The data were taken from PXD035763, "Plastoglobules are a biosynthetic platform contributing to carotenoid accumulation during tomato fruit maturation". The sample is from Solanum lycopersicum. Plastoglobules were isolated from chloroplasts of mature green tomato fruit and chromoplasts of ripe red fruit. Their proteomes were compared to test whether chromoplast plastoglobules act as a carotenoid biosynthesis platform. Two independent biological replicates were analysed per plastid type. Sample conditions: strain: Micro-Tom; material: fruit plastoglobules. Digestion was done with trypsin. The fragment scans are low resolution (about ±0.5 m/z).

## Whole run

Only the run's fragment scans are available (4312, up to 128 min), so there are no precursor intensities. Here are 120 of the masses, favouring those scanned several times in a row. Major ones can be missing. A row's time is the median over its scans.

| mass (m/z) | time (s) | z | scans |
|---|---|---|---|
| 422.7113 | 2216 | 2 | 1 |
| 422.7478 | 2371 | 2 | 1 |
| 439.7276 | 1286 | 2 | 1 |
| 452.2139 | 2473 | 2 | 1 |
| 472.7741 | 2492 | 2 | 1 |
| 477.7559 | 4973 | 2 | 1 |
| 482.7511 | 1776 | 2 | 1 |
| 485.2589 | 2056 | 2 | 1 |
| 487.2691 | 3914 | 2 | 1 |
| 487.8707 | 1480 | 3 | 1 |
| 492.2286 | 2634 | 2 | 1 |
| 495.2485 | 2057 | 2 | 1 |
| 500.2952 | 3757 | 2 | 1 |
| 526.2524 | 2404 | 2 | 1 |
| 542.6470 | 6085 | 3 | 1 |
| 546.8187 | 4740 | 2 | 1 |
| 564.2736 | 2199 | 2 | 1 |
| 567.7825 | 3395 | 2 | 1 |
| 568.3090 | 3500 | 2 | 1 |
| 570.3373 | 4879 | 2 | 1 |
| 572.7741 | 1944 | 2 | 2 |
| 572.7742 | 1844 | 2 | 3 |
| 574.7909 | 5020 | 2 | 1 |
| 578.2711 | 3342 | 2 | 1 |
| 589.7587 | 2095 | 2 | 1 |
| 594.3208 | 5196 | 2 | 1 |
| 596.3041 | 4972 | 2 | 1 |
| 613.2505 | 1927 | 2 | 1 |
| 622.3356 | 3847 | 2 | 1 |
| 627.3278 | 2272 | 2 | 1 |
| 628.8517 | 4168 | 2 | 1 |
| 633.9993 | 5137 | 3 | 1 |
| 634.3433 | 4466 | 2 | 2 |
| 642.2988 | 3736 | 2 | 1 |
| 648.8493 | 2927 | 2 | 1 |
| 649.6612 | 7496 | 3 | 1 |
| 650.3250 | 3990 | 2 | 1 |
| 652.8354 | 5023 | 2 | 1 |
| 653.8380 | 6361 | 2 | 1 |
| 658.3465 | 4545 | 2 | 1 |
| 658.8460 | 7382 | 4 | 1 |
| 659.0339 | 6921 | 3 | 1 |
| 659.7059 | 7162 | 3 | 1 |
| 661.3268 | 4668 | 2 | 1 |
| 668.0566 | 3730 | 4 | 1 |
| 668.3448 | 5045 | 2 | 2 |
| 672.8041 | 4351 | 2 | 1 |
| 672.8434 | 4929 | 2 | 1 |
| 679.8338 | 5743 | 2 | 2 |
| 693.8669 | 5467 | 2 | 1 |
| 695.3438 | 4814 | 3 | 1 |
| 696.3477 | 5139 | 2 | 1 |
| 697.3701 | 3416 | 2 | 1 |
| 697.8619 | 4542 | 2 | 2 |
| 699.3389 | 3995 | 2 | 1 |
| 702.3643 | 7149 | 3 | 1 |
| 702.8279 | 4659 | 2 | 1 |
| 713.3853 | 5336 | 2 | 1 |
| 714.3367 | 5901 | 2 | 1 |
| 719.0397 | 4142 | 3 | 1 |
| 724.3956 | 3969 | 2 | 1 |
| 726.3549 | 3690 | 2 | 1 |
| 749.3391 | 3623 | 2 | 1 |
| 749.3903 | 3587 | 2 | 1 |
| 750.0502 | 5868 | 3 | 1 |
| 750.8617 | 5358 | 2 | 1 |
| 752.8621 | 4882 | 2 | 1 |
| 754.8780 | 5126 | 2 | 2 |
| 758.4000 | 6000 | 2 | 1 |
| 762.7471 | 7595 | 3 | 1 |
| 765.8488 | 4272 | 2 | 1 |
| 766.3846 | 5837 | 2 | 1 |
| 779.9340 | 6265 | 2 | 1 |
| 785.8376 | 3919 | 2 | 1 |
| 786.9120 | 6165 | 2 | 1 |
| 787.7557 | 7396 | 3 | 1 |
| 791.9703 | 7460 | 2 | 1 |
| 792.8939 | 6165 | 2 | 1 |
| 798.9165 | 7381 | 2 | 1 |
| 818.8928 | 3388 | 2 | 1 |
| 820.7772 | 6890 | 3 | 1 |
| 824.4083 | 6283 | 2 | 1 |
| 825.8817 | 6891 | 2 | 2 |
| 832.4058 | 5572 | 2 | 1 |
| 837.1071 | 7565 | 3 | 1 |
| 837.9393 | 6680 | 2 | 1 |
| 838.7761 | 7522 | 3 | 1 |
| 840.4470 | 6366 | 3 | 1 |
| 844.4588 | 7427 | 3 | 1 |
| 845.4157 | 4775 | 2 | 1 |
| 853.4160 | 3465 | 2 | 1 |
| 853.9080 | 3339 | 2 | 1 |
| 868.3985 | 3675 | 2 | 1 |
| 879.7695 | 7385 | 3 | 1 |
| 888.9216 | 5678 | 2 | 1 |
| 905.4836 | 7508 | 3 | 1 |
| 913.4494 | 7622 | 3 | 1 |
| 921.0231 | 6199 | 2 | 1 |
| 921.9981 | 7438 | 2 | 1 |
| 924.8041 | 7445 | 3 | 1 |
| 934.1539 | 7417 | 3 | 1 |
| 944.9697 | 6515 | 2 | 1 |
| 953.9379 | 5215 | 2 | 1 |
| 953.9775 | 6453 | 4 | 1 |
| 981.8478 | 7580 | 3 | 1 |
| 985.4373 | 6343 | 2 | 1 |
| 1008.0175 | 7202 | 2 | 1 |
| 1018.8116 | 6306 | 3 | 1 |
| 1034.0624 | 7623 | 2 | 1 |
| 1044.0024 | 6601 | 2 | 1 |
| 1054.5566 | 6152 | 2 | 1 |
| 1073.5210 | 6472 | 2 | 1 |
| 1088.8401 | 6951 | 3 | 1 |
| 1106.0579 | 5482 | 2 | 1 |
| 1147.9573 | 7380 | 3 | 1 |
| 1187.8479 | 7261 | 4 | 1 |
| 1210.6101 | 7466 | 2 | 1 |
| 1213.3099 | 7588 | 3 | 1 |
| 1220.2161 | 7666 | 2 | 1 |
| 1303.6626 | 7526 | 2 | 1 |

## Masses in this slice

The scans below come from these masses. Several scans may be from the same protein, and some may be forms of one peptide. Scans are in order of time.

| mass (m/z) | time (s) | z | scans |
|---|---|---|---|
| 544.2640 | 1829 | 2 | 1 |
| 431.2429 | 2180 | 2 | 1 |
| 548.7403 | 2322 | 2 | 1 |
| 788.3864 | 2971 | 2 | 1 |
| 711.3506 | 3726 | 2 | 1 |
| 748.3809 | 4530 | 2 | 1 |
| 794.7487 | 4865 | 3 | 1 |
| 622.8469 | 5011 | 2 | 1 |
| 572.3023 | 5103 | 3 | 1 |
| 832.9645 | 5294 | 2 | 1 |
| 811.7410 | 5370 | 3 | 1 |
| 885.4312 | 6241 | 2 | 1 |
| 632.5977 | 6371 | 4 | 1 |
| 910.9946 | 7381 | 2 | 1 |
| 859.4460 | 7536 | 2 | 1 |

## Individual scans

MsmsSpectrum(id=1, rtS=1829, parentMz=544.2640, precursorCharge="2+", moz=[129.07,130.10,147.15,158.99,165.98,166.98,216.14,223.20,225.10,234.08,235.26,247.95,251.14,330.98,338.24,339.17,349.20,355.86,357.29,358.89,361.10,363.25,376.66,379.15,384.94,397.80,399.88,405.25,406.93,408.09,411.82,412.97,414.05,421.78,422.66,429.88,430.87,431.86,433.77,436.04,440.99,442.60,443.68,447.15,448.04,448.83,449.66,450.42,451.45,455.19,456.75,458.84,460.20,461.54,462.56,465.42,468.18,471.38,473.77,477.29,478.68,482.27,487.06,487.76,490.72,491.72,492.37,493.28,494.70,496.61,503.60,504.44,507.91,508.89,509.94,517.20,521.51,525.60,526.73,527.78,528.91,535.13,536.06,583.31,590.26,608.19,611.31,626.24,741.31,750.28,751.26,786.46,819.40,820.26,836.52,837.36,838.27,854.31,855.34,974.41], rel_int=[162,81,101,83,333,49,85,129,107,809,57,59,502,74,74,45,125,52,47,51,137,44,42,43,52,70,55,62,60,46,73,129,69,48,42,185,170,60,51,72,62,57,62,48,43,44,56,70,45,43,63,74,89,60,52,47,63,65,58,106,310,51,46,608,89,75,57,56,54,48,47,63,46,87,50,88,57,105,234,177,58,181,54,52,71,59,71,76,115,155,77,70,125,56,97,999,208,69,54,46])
What it could be:
#1 IHSC[+57.0215]LQDSK [confident, 99%]
Protein: Senescence-associated protein (LOC101258870, A0A3Q7HZY2)
Ion assignments: 147.15 [y1] | 234.08 [y2] | 349.20 [y3] | 477.29 [y4] | 590.26 [y5] | 750.28 [y6] | 837.36 [y7] | 974.41 [y8] | 487.76 [y8(2+)] | 251.14 [b2] | 338.24 [b3] | 611.31 [b5] | 854.31 [b7] | 129.07 [y1-H2O] | 216.14 [y2-H2O] | 460.20 [y4-NH3] | 819.40 [y7-H2O] | 478.68 [y8-H2O(2+)] | 223.20 [a2] | 583.31 [a5] | 535.13 [precursor-H2O(2+)] | 751.26 [y6 M+1] | 838.27 [y7 M+1]

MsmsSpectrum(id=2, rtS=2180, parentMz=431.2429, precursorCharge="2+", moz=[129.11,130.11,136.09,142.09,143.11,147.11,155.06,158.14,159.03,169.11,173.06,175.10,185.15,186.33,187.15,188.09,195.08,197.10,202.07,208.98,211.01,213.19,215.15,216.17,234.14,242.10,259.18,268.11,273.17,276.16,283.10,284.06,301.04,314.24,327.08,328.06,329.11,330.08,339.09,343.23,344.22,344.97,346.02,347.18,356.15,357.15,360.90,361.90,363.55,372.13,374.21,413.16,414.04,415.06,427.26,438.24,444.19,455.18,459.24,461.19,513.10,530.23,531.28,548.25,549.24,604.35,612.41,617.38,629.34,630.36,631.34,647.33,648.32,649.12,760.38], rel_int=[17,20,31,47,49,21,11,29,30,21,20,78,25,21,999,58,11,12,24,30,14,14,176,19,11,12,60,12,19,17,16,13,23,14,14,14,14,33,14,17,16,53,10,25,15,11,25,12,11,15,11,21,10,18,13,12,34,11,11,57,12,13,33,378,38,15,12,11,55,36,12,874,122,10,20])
What it could be:
#1 TIVSNATR [confident, 99%]
Protein: Prolycopene isomerase, chloroplastic (CRTISO, Q8S4R4)
Ion assignments: 175.10 [y1] | 347.18 [y3] | 461.19 [y4] | 548.25 [y5] | 647.33 [y6] | 760.38 [y7] | 215.15 [b2] | 158.14 [y1-NH3] | 259.18 [y2-NH3] | 330.08 [y3-NH3] | 444.19 [y4-NH3] | 531.28 [y5-NH3] | 629.34 [y6-H2O] | 187.15 [a2] | 549.24 [y5 M+1] | 648.32 [y6 M+1]

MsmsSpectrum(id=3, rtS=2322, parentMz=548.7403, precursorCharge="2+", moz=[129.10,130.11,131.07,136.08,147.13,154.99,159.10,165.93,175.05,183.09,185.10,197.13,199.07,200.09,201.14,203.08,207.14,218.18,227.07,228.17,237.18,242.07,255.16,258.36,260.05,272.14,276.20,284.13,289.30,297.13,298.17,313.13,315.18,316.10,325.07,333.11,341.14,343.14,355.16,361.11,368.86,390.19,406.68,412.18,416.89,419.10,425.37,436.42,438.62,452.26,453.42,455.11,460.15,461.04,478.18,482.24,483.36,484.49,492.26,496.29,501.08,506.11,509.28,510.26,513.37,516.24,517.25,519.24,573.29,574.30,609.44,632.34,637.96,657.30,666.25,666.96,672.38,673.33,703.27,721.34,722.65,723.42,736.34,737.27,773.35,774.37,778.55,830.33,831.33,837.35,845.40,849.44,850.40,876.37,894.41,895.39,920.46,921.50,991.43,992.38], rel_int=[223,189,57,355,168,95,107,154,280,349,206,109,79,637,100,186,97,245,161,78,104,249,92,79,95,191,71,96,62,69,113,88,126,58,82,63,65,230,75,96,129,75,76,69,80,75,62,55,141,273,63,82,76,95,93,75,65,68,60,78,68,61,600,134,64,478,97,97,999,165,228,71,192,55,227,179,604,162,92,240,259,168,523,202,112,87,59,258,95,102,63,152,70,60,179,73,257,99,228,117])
What it could be:
#1 DSGTYGPM[+15.9949]PR [confident, 99%]
Protein: Prolycopene isomerase, chloroplastic (CRTISO, Q8S4R4)
Ion assignments: 272.14 [y2] | 516.24 [y4] | 573.29 [y5] | 736.34 [y6] | 368.86 [y6(2+)] | 837.35 [y7] | 894.41 [y8] | 203.08 [b2] | 260.05 [b3] | 361.11 [b4] | 255.16 [y2-NH3] | 876.37 [y8-H2O] | 185.10 [b2-H2O] | 242.07 [b3-H2O] | 343.14 [b4-H2O] | 506.11 [b5-H2O] | 333.11 [a4] | 175.05 [y1 or a2] | 136.08 [Y immonium] | 517.25 [y4 M+1] | 574.30 [y5 M+1] | 737.27 [y6 M+1] | 895.39 [y8 M+1]

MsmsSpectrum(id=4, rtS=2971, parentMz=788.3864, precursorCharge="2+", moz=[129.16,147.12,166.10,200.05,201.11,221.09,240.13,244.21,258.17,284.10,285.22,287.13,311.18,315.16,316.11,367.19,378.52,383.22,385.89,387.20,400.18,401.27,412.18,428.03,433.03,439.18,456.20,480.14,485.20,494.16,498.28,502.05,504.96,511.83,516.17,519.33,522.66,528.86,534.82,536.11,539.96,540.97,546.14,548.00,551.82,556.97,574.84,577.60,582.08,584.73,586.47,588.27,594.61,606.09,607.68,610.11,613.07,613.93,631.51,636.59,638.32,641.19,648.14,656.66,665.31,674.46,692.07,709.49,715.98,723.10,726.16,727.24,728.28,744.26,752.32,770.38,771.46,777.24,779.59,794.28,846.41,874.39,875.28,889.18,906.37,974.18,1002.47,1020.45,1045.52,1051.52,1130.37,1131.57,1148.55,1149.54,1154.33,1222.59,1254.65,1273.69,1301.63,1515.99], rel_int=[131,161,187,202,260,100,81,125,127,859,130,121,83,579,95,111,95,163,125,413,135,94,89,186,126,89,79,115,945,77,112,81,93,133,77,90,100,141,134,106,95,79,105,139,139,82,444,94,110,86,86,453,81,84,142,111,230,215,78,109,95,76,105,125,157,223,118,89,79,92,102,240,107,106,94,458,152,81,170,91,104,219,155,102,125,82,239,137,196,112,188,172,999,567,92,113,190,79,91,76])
What it could be:
#1 AENLPKEEENFQK [confident, 99%]
Protein: Prolycopene isomerase, chloroplastic (CRTISO, Q8S4R4)
Ion assignments: 147.12 [y1] | 536.11 [y4] | 665.31 [y5] | 794.28 [y6] | 1051.52 [y8] | 1148.55 [y9] | 574.84 [y9(2+)] | 631.51 [y10(2+)] | 201.11 [b2] | 315.16 [b3] | 428.03 [b4] | 456.20 [b8(2+)] | 1301.63 [b11] | 129.16 [y1-H2O] | 258.17 [y2-NH3] | 519.33 [y4-NH3] | 906.37 [y7-NH3] | 287.13 [a3] | 400.18 [a4] | 1273.69 [a11] | 779.59 [precursor-H2O(2+)] | 1149.54 [y9 M+1]

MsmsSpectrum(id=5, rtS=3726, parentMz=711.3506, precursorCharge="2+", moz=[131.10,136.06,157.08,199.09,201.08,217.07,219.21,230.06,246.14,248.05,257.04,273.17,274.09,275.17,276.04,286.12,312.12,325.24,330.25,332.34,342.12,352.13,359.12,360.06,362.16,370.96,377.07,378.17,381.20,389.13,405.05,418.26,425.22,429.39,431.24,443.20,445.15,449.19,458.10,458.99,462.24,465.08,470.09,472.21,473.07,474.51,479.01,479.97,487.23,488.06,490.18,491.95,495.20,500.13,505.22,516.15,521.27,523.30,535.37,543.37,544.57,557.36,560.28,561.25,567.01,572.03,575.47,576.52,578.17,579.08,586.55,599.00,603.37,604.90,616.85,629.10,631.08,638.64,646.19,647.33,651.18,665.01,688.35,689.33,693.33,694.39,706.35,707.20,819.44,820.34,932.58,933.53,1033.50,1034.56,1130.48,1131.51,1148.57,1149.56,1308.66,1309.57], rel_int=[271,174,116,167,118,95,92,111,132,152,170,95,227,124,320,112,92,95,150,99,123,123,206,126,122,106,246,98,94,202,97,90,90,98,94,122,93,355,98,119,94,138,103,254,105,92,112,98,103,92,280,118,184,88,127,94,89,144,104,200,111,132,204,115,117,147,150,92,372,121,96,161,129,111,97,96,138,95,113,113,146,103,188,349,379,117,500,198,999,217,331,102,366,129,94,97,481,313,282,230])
What it could be:
#1 IC[+57.0215]DTLIQESNTK [confident, 99%]
Protein: Senescence-associated protein (LOC101258870, A0A3Q7HZY2)
Ion assignments: 248.05 [y2] | 362.16 [y3] | 449.19 [y4] | 578.17 [y5] | 706.35 [y6] | 819.44 [y7] | 932.58 [y8] | 1033.50 [y9] | 1148.57 [y10] | 1308.66 [y11] | 274.09 [b2] | 389.13 [b3] | 490.18 [b4] | 603.37 [b5] | 431.24 [y4-H2O] | 560.28 [y5-H2O] | 689.33 [y6-NH3] | 1131.51 [y10-NH3] | 472.21 [b4-H2O] | 246.14 [a2] | 462.24 [a4] | 688.35 [y6-H2O or a6] | 473.07 [b4-H2O M+1] | 579.08 [y5 M+1] | 707.20 [y6 M+1] | 820.34 [y7 M+1] | 933.53 [y8 M+1] | 1034.56 [y9 M+1] | 1149.56 [y10 M+1] | 1309.57 [y11 M+1]

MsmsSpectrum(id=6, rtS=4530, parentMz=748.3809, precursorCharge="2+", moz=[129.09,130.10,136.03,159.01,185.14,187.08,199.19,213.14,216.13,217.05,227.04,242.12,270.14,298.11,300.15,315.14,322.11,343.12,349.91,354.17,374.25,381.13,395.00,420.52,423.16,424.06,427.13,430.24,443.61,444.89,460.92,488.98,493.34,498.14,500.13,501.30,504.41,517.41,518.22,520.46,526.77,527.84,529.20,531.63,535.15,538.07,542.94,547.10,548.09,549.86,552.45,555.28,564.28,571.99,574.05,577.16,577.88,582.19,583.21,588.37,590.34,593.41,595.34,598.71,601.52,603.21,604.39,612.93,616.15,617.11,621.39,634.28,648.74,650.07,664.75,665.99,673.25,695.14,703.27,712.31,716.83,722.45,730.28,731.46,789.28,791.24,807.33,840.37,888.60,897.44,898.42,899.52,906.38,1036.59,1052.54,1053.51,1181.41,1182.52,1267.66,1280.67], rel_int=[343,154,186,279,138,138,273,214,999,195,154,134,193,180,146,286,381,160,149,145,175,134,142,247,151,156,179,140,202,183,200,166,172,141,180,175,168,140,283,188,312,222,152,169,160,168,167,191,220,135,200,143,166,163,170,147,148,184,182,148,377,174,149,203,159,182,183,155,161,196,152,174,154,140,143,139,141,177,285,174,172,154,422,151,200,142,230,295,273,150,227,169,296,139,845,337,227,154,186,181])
What it could be:
#1 TNVEPDHIASWVK [confident, 99%]
Protein: Protein disulfide-isomerase (A0A3Q7GX88)
Ion assignments: 590.34 [y5] | 703.27 [y6] | 840.37 [y7] | 1052.54 [y9] | 526.77 [y9(2+)] | 1181.41 [y10] | 1280.67 [y11] | 216.13 [b2] | 315.14 [b3] | 906.38 [b8] | 129.09 [y1-H2O] | 199.19 [b2-NH3] | 298.11 [b3-NH3] | 427.13 [b4-NH3] | 159.01 [W immonium] | 1053.51 [y9 M+1] | 1182.52 [y10 M+1]

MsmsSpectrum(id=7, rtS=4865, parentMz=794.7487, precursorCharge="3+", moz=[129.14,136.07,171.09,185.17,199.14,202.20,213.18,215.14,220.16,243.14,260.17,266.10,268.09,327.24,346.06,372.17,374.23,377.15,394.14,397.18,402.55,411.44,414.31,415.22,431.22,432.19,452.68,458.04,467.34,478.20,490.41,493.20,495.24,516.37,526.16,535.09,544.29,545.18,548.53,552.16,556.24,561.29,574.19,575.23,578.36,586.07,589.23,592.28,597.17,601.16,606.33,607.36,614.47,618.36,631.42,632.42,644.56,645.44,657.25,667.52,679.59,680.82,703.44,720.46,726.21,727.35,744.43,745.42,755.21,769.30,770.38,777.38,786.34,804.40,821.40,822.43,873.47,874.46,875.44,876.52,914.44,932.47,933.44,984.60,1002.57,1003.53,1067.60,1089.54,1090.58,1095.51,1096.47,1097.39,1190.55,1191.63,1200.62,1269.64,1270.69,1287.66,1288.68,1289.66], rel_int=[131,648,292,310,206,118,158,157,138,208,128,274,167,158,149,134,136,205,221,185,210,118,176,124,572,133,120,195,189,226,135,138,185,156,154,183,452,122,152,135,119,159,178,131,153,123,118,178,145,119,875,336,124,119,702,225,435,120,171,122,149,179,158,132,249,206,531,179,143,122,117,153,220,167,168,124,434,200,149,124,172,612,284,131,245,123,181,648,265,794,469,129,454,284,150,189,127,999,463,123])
What it could be:
#1 LVQHQPTQYPTSEELSIGNIK [confident, 99%]
Protein: GTP-binding protein SAR2 (SAR2, P52884)
Ion assignments: 260.17 [y2] | 374.23 [y3] | 431.22 [y4] | 544.29 [y5] | 631.42 [y6] | 744.43 [y7] | 873.47 [y8] | 1002.57 [y9] | 1089.54 [y10] | 1190.55 [y11] | 1287.66 [y12] | 644.56 [y12(2+)] | 213.18 [b2] | 478.20 [b4] | 606.33 [b5] | 703.44 [b6] | 804.40 [b7] | 932.47 [b8] | 1095.51 [b9] | 243.14 [y2-NH3] | 914.44 [b8-H2O] | 185.17 [a2] | 578.36 [a5] | 136.07 [Y immonium] | 432.19 [y4 M+1] | 607.36 [b5 M+1] | 632.42 [y6 M+1] | 745.42 [y7 M+1] | 874.46 [y8 M+1] | 933.44 [b8 M+1] | 1003.53 [y9 M+1] | 1090.58 [y10 M+1] | 1096.47 [b9 M+1] | 1191.63 [y11 M+1] | 1288.68 [y12 M+1]

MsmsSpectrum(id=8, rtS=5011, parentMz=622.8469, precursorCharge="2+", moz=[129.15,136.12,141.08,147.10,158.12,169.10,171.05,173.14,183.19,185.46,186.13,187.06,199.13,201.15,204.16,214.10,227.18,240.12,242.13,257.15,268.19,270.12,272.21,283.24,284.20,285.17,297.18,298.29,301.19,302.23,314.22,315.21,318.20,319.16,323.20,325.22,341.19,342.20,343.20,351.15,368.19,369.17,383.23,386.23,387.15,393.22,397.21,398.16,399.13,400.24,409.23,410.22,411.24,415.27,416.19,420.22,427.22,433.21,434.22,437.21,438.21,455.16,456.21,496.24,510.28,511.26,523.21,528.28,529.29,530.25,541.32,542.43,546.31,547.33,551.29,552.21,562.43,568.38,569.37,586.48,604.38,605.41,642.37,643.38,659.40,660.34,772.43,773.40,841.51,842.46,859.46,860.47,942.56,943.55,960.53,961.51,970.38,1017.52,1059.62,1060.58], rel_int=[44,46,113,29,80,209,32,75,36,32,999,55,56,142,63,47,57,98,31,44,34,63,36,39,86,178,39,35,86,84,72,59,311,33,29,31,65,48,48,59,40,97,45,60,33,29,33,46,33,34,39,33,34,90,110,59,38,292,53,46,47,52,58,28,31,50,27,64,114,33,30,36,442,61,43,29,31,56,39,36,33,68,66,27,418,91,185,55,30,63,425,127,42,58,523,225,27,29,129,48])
What it could be:
#1 ANVTSIILDNGK [confident, 99%]
Protein: Prolycopene isomerase, chloroplastic (CRTISO, Q8S4R4)
Ion assignments: 147.10 [y1] | 204.16 [y2] | 318.20 [y3] | 433.21 [y4] | 546.31 [y5] | 659.40 [y6] | 772.43 [y7] | 859.46 [y8] | 960.53 [y9] | 1059.62 [y10] | 186.13 [b2] | 285.17 [b3] | 386.23 [b4] | 586.48 [b6] | 129.15 [y1-H2O] | 301.19 [y3-NH3] | 415.27 [y4-H2O] | 416.19 [y4-NH3] | 528.28 [y5-H2O] | 529.29 [y5-NH3] | 642.37 [y6-NH3] | 841.51 [y8-H2O] | 842.46 [y8-NH3] | 942.56 [y9-H2O] | 943.55 [y9-NH3] | 169.10 [b2-NH3] | 268.19 [b3-NH3] | 368.19 [b4-H2O] | 369.17 [b4-NH3] | 455.16 [b5-H2O] | 456.21 [b5-NH3] | 568.38 [b6-H2O] | 158.12 [a2] | 257.15 [a3] | 434.22 [y4 M+1] | 530.25 [y5-NH3 M+1] | 547.33 [y5 M+1] | 643.38 [y6-NH3 M+1] | 660.34 [y6 M+1] | 773.40 [y7 M+1] | 860.47 [y8 M+1] | 961.51 [y9 M+1] | 1060.58 [y10 M+1]

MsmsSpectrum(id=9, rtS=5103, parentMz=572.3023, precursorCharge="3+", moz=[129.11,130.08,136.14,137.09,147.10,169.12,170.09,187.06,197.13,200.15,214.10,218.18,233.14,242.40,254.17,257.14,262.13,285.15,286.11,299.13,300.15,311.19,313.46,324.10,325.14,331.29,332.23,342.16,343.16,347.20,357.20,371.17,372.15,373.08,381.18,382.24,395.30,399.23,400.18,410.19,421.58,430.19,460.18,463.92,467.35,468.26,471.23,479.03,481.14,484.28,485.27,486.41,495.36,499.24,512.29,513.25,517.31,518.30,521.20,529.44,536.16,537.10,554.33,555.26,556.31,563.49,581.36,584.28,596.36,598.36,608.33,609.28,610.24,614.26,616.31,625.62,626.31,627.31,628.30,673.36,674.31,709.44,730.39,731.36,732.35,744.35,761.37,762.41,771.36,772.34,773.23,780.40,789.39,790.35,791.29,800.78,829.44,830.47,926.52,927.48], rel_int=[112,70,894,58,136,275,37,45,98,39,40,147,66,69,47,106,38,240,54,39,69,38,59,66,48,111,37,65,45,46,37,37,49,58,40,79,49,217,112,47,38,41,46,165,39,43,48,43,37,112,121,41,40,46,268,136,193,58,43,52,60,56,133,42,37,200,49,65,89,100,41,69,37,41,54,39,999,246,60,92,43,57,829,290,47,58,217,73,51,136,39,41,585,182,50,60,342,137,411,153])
What it could be:
#1 HFGGINYPVGGVGEIAK [confident, 99%]
Protein: Prolycopene isomerase, chloroplastic (CRTISO, Q8S4R4)
Ion assignments: 147.10 [y1] | 218.18 [y2] | 331.29 [y3] | 517.31 [y5] | 616.31 [y6] | 673.36 [y7] | 730.39 [y8] | 829.44 [y9] | 926.52 [y10] | 463.92 [y10(2+)] | 285.15 [b2] | 342.16 [b3] | 399.23 [b4] | 512.29 [b5] | 626.31 [b6] | 129.11 [y1-H2O] | 381.18 [b4-H2O] | 608.33 [b6-H2O] | 609.28 [b6-NH3] | 771.36 [b7-H2O] | 772.34 [b7-NH3] | 257.14 [a2] | 761.37 [a7] | 484.28 [a5 or b9-H2O(2+)] | 598.36 [y6-H2O or a6] | 789.39 [b7 or y16(2+)] | 136.14 [Y immonium] | 518.30 [y5 M+1] | 627.31 [b6 M+1] | 674.31 [y7 M+1] | 731.36 [y8 M+1] | 773.23 [b7-NH3 M+1] | 830.47 [y9 M+1] | 927.48 [y10 M+1]

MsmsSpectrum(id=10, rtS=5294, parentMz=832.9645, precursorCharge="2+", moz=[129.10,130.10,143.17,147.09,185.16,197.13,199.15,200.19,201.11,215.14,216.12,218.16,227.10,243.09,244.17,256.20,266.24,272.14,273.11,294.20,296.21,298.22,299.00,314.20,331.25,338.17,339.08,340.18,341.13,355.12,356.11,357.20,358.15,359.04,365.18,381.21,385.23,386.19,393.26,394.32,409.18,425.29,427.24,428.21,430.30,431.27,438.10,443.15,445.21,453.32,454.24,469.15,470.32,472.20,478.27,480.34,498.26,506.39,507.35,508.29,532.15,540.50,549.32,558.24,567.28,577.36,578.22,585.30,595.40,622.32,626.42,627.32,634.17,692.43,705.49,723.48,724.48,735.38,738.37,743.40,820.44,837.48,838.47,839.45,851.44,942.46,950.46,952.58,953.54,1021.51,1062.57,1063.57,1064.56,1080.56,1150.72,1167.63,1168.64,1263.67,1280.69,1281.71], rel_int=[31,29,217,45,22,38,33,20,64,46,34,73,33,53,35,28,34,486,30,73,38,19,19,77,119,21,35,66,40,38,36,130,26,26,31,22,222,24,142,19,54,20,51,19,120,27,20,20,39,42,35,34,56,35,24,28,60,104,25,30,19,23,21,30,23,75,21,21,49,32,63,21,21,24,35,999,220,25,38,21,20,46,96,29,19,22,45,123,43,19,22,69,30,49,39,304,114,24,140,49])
What it could be:
#1 AAEILSQNDPPVVLAK [confident, 99%]
Protein: Protein disulfide-isomerase (A0A3Q7GX88)
Ion assignments: 147.09 [y1] | 218.16 [y2] | 331.25 [y3] | 430.30 [y4] | 626.42 [y6] | 723.48 [y7] | 838.47 [y8] | 952.58 [y9] | 1080.56 [y10] | 1167.63 [y11] | 1280.69 [y12] | 143.17 [b2] | 272.14 [b3] | 385.23 [b4] | 498.26 [b5] | 585.30 [b6] | 942.46 [b9] | 129.10 [y1-H2O] | 201.11 [y2-NH3] | 314.20 [y3-NH3] | 705.49 [y7-H2O] | 820.44 [y8-H2O] | 1062.57 [y10-H2O] | 1063.57 [y10-NH3] | 1263.67 [y12-NH3] | 480.34 [b5-H2O] | 567.28 [b6-H2O] | 1021.51 [b10-H2O] | 357.20 [a4] | 470.32 [a5] | 386.19 [b4 M+1] | 431.27 [y4 M+1] | 627.32 [y6 M+1] | 724.48 [y7 M+1] | 839.45 [y8 M+1] | 953.54 [y9 M+1] | 1064.56 [y10-NH3 M+1] | 1168.64 [y11 M+1] | 1281.71 [y12 M+1]

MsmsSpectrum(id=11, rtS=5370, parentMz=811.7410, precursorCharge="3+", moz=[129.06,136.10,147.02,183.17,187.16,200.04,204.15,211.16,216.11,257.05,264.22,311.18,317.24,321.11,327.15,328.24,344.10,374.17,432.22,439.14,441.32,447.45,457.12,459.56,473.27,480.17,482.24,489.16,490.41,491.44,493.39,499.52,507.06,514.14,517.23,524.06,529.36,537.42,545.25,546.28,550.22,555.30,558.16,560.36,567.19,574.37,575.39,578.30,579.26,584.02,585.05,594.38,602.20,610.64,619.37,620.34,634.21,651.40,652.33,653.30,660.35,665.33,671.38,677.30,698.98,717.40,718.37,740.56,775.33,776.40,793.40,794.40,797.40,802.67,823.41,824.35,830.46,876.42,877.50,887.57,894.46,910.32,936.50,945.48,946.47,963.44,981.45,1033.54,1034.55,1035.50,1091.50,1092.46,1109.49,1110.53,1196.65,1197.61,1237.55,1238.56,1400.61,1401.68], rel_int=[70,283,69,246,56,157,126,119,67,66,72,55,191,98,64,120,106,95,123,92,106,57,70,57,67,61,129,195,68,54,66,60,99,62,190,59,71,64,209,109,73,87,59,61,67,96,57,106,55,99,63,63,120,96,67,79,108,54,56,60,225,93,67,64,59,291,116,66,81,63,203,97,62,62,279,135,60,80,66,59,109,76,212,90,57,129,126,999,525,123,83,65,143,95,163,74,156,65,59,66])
What it could be:
#1 QNGMEFFDRAEAVRLQSHLGK [unlikely, 35%]
#2 other [likely, 65%]
Protein: DUF569 domain-containing protein (LOC101261868, A0A3Q7FAT7), if the peptide is right
Ion assignments: 147.02 [y1] | 204.15 [y2] | 317.24 [y3] | 555.30 [y10(2+)] | 1237.55 [y11] | 489.16 [y13(3+)] | 560.36 [b5] | 1196.65 [b10] | 698.98 [b12(2+)] | 187.16 [y2-NH3] | 651.40 [y6-H2O] | 652.33 [y6-NH3] | 981.45 [b17-H2O(2+)] | 1197.61 [b10 M+1] | 1238.56 [y11 M+1]

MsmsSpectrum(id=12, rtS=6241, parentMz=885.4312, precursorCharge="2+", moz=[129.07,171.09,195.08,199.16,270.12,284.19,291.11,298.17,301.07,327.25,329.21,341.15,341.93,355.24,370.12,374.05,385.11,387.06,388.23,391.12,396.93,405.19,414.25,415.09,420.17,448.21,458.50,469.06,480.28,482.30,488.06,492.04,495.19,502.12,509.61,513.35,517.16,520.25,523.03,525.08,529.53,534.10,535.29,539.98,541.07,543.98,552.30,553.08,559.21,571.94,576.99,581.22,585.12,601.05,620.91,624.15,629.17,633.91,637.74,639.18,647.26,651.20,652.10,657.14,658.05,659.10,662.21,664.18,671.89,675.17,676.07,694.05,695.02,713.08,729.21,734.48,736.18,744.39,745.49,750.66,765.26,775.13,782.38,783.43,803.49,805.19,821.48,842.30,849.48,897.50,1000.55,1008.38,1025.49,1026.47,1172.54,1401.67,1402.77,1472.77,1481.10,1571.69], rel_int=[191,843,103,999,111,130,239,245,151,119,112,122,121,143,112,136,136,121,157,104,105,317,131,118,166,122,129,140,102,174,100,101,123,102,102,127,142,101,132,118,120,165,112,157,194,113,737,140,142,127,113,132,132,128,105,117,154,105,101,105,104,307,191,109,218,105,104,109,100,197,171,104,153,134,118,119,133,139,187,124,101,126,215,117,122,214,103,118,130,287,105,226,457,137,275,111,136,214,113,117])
What it could be:
#1 VVVADNFQDMVFNSGK [confident, 99%]
Protein: Protein disulfide-isomerase (A0A3Q7GX88)
Ion assignments: 291.11 [y3] | 405.19 [y4] | 552.30 [y5] | 651.20 [y6] | 782.38 [y7] | 897.50 [y8] | 1025.49 [y9] | 513.35 [y9(2+)] | 1172.54 [y10] | 1401.67 [y12] | 1472.77 [y13] | 1571.69 [y14] | 199.16 [b2] | 298.17 [b3] | 745.49 [b7] | 129.07 [y1-H2O] | 388.23 [y4-NH3] | 581.22 [b6-NH3] | 171.09 [a2] | 783.43 [y7 M+1] | 1026.47 [y9 M+1]

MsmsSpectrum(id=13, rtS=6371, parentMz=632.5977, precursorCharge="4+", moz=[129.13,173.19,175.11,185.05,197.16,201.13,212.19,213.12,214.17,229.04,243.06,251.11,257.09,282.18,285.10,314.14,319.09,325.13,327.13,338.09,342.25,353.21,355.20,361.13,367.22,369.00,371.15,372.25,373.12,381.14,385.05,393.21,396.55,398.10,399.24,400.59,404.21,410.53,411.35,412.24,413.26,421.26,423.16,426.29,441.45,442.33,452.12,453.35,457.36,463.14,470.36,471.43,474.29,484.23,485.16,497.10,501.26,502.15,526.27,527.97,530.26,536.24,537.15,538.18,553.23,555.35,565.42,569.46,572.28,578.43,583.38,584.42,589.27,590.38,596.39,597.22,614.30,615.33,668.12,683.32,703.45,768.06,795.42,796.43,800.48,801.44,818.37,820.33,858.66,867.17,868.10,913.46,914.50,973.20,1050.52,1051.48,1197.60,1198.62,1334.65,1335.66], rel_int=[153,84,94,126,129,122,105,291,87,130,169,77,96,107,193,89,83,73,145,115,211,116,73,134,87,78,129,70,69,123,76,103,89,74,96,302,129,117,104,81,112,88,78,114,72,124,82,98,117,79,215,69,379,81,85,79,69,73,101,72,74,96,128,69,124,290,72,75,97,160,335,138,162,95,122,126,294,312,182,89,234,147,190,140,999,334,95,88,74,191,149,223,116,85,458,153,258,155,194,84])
What it could be:
#1 KLEVIPDPTTVHFHLPNDLSVR [confident, 99%]
Protein: Prolycopene isomerase, chloroplastic (CRTISO, Q8S4R4)
Ion assignments: 175.11 [y1] | 361.13 [y3] | 474.29 [y4] | 589.27 [y5] | 703.45 [y6] | 800.48 [y7] | 400.59 [y7(2+)] | 913.46 [y8] | 1050.52 [y9] | 1197.60 [y10] | 1334.65 [y11] | 668.12 [y11(2+)] | 768.06 [y13(2+)] | 818.37 [y14(2+)] | 867.17 [y15(2+)] | 973.20 [y17(2+)] | 371.15 [b3] | 470.36 [b4] | 583.38 [b5] | 795.42 [b7] | 398.10 [b7(2+)] | 597.22 [b11(2+)] | 257.09 [y2-NH3] | 572.28 [y5-NH3] | 353.21 [b3-H2O] | 565.42 [b5-H2O] | 555.35 [a5] | 471.43 [b4 M+1] | 584.42 [b5 M+1] | 801.44 [y7 M+1] | 914.50 [y8 M+1] | 1051.48 [y9 M+1] | 1198.62 [y10 M+1] | 1335.66 [y11 M+1]

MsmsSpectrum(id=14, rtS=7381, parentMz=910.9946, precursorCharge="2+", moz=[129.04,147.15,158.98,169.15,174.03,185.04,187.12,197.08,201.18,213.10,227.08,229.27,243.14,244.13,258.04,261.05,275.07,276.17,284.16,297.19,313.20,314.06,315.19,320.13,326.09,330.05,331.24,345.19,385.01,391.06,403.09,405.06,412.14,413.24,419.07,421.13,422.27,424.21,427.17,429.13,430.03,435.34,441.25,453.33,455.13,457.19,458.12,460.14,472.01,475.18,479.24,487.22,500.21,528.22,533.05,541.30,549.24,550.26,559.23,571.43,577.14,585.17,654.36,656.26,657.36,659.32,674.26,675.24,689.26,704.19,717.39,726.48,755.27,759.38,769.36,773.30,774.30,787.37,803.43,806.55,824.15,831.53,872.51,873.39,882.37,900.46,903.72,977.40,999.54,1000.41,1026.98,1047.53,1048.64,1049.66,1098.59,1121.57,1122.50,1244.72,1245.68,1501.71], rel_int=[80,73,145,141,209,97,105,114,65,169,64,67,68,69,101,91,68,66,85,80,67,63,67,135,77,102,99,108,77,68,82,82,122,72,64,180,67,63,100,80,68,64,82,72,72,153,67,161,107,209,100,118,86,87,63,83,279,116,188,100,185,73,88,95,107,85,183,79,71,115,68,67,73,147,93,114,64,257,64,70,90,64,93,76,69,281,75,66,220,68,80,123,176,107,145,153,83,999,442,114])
What it could be:
#1 TGFDGVPVFQSDLLVVK [confident, 99%]
Protein: Protein TIC 22, chloroplastic (A0A3Q7G6Q2)
Ion assignments: 147.15 [y1] | 345.19 [y3] | 571.43 [y5] | 1048.64 [y9] | 1244.72 [y11] | 158.98 [b2] | 421.13 [b4] | 577.14 [b6] | 674.26 [b7] | 129.04 [y1-H2O] | 229.27 [y2-NH3] | 441.25 [y4-NH3] | 403.09 [b4-H2O] | 460.14 [b5-H2O] | 559.23 [b6-H2O] | 656.26 [b7-H2O] | 549.24 [a6] | 773.30 [b8 or y7] | 422.27 [b4 M+1] | 675.24 [b7 M+1] | 1049.66 [y9 M+1] | 1245.68 [y11 M+1]

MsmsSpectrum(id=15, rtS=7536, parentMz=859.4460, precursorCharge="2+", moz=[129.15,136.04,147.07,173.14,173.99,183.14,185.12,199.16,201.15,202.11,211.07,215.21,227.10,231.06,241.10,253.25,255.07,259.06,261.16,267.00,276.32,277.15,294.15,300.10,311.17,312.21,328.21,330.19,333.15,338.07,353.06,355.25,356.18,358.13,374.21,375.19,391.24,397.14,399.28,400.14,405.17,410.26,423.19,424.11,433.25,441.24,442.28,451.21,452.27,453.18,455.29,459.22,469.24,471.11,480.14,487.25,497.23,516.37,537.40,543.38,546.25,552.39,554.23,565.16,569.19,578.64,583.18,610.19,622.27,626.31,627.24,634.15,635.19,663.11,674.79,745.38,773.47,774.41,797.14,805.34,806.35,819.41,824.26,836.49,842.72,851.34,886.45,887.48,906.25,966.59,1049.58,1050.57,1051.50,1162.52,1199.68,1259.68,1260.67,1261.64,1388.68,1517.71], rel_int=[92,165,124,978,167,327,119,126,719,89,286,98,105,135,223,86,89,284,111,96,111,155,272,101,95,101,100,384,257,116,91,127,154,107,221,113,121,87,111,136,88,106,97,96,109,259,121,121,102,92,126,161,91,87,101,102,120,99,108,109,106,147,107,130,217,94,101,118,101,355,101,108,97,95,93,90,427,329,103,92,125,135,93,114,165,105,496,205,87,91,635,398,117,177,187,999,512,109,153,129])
What it could be:
#1 SLEEPIYLFGQFFK [confident, 99%]
Protein: Prolycopene isomerase, chloroplastic (CRTISO, Q8S4R4)
Ion assignments: 147.07 [y1] | 294.15 [y2] | 441.24 [y3] | 569.19 [y4] | 626.31 [y5] | 773.47 [y6] | 886.45 [y7] | 1049.58 [y8] | 1162.52 [y9] | 1259.68 [y10] | 1388.68 [y11] | 1517.71 [y12] | 201.15 [b2] | 330.19 [b3] | 459.22 [b4] | 277.15 [y2-NH3] | 423.19 [y3-H2O] | 183.14 [b2-H2O] | 312.21 [b3-H2O] | 173.14 [a2] | 136.04 [Y immonium] | 627.24 [y5 M+1] | 887.48 [y7 M+1] | 1050.57 [y8 M+1] | 1260.67 [y10 M+1]

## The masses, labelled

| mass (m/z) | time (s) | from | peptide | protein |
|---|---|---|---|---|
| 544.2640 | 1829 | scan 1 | IHSC[+57.0215]LQDSK | Senescence-associated protein (A0A3Q7HZY2) |
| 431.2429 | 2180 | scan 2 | TIVSNATR | CRTISO |
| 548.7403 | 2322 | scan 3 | DSGTYGPM[+15.9949]PR | CRTISO |
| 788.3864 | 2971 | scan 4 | AENLPKEEENFQK | CRTISO |
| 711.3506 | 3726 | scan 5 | IC[+57.0215]DTLIQESNTK | Senescence-associated protein (A0A3Q7HZY2) |
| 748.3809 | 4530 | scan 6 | TNVEPDHIASWVK | Protein disulfide-isomerase (A0A3Q7GX88) |
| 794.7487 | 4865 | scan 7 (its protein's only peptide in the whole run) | LVQHQPTQYPTSEELSIGNIK | SAR2 (rests on one peptide) |
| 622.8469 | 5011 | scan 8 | ANVTSIILDNGK | CRTISO |
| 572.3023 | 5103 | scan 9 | HFGGINYPVGGVGEIAK | CRTISO |
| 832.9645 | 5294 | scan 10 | AAEILSQNDPPVVLAK | Protein disulfide-isomerase (A0A3Q7GX88) |
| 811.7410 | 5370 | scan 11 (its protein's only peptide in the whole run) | QNGMEFFDRAEAVRLQSHLGK (only a guess) | DUF569 domain-containing protein (A0A3Q7FAT7), if the peptide is right (rests on one peptide) |
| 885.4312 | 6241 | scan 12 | VVVADNFQDMVFNSGK | Protein disulfide-isomerase (A0A3Q7GX88) |
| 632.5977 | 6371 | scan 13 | KLEVIPDPTTVHFHLPNDLSVR | CRTISO |
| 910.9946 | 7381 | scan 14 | TGFDGVPVFQSDLLVVK | Protein TIC 22, chloroplastic (A0A3Q7G6Q2) |
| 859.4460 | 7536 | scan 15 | SLEEPIYLFGQFFK | CRTISO |

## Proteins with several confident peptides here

- Scans 1 and 5: 2 peptides of Senescence-associated protein (LOC101258870, A0A3Q7HZY2). These scans cover residues 133-153 of its 266 residues.
- Scans 2, 3, 4, 8, 9, 13 and 15: 7 peptides of Prolycopene isomerase, chloroplastic (CRTISO, Q8S4R4). These scans cover residues 175-196, 240-253, 314-330, 347-358, 374-381, 391-403 and 532-541 of its 615 residues.
- Scans 6, 10 and 12: 3 peptides of Protein disulfide-isomerase (A0A3Q7GX88). These scans cover residues 75-90, 341-353 and 379-394 of its 518 residues.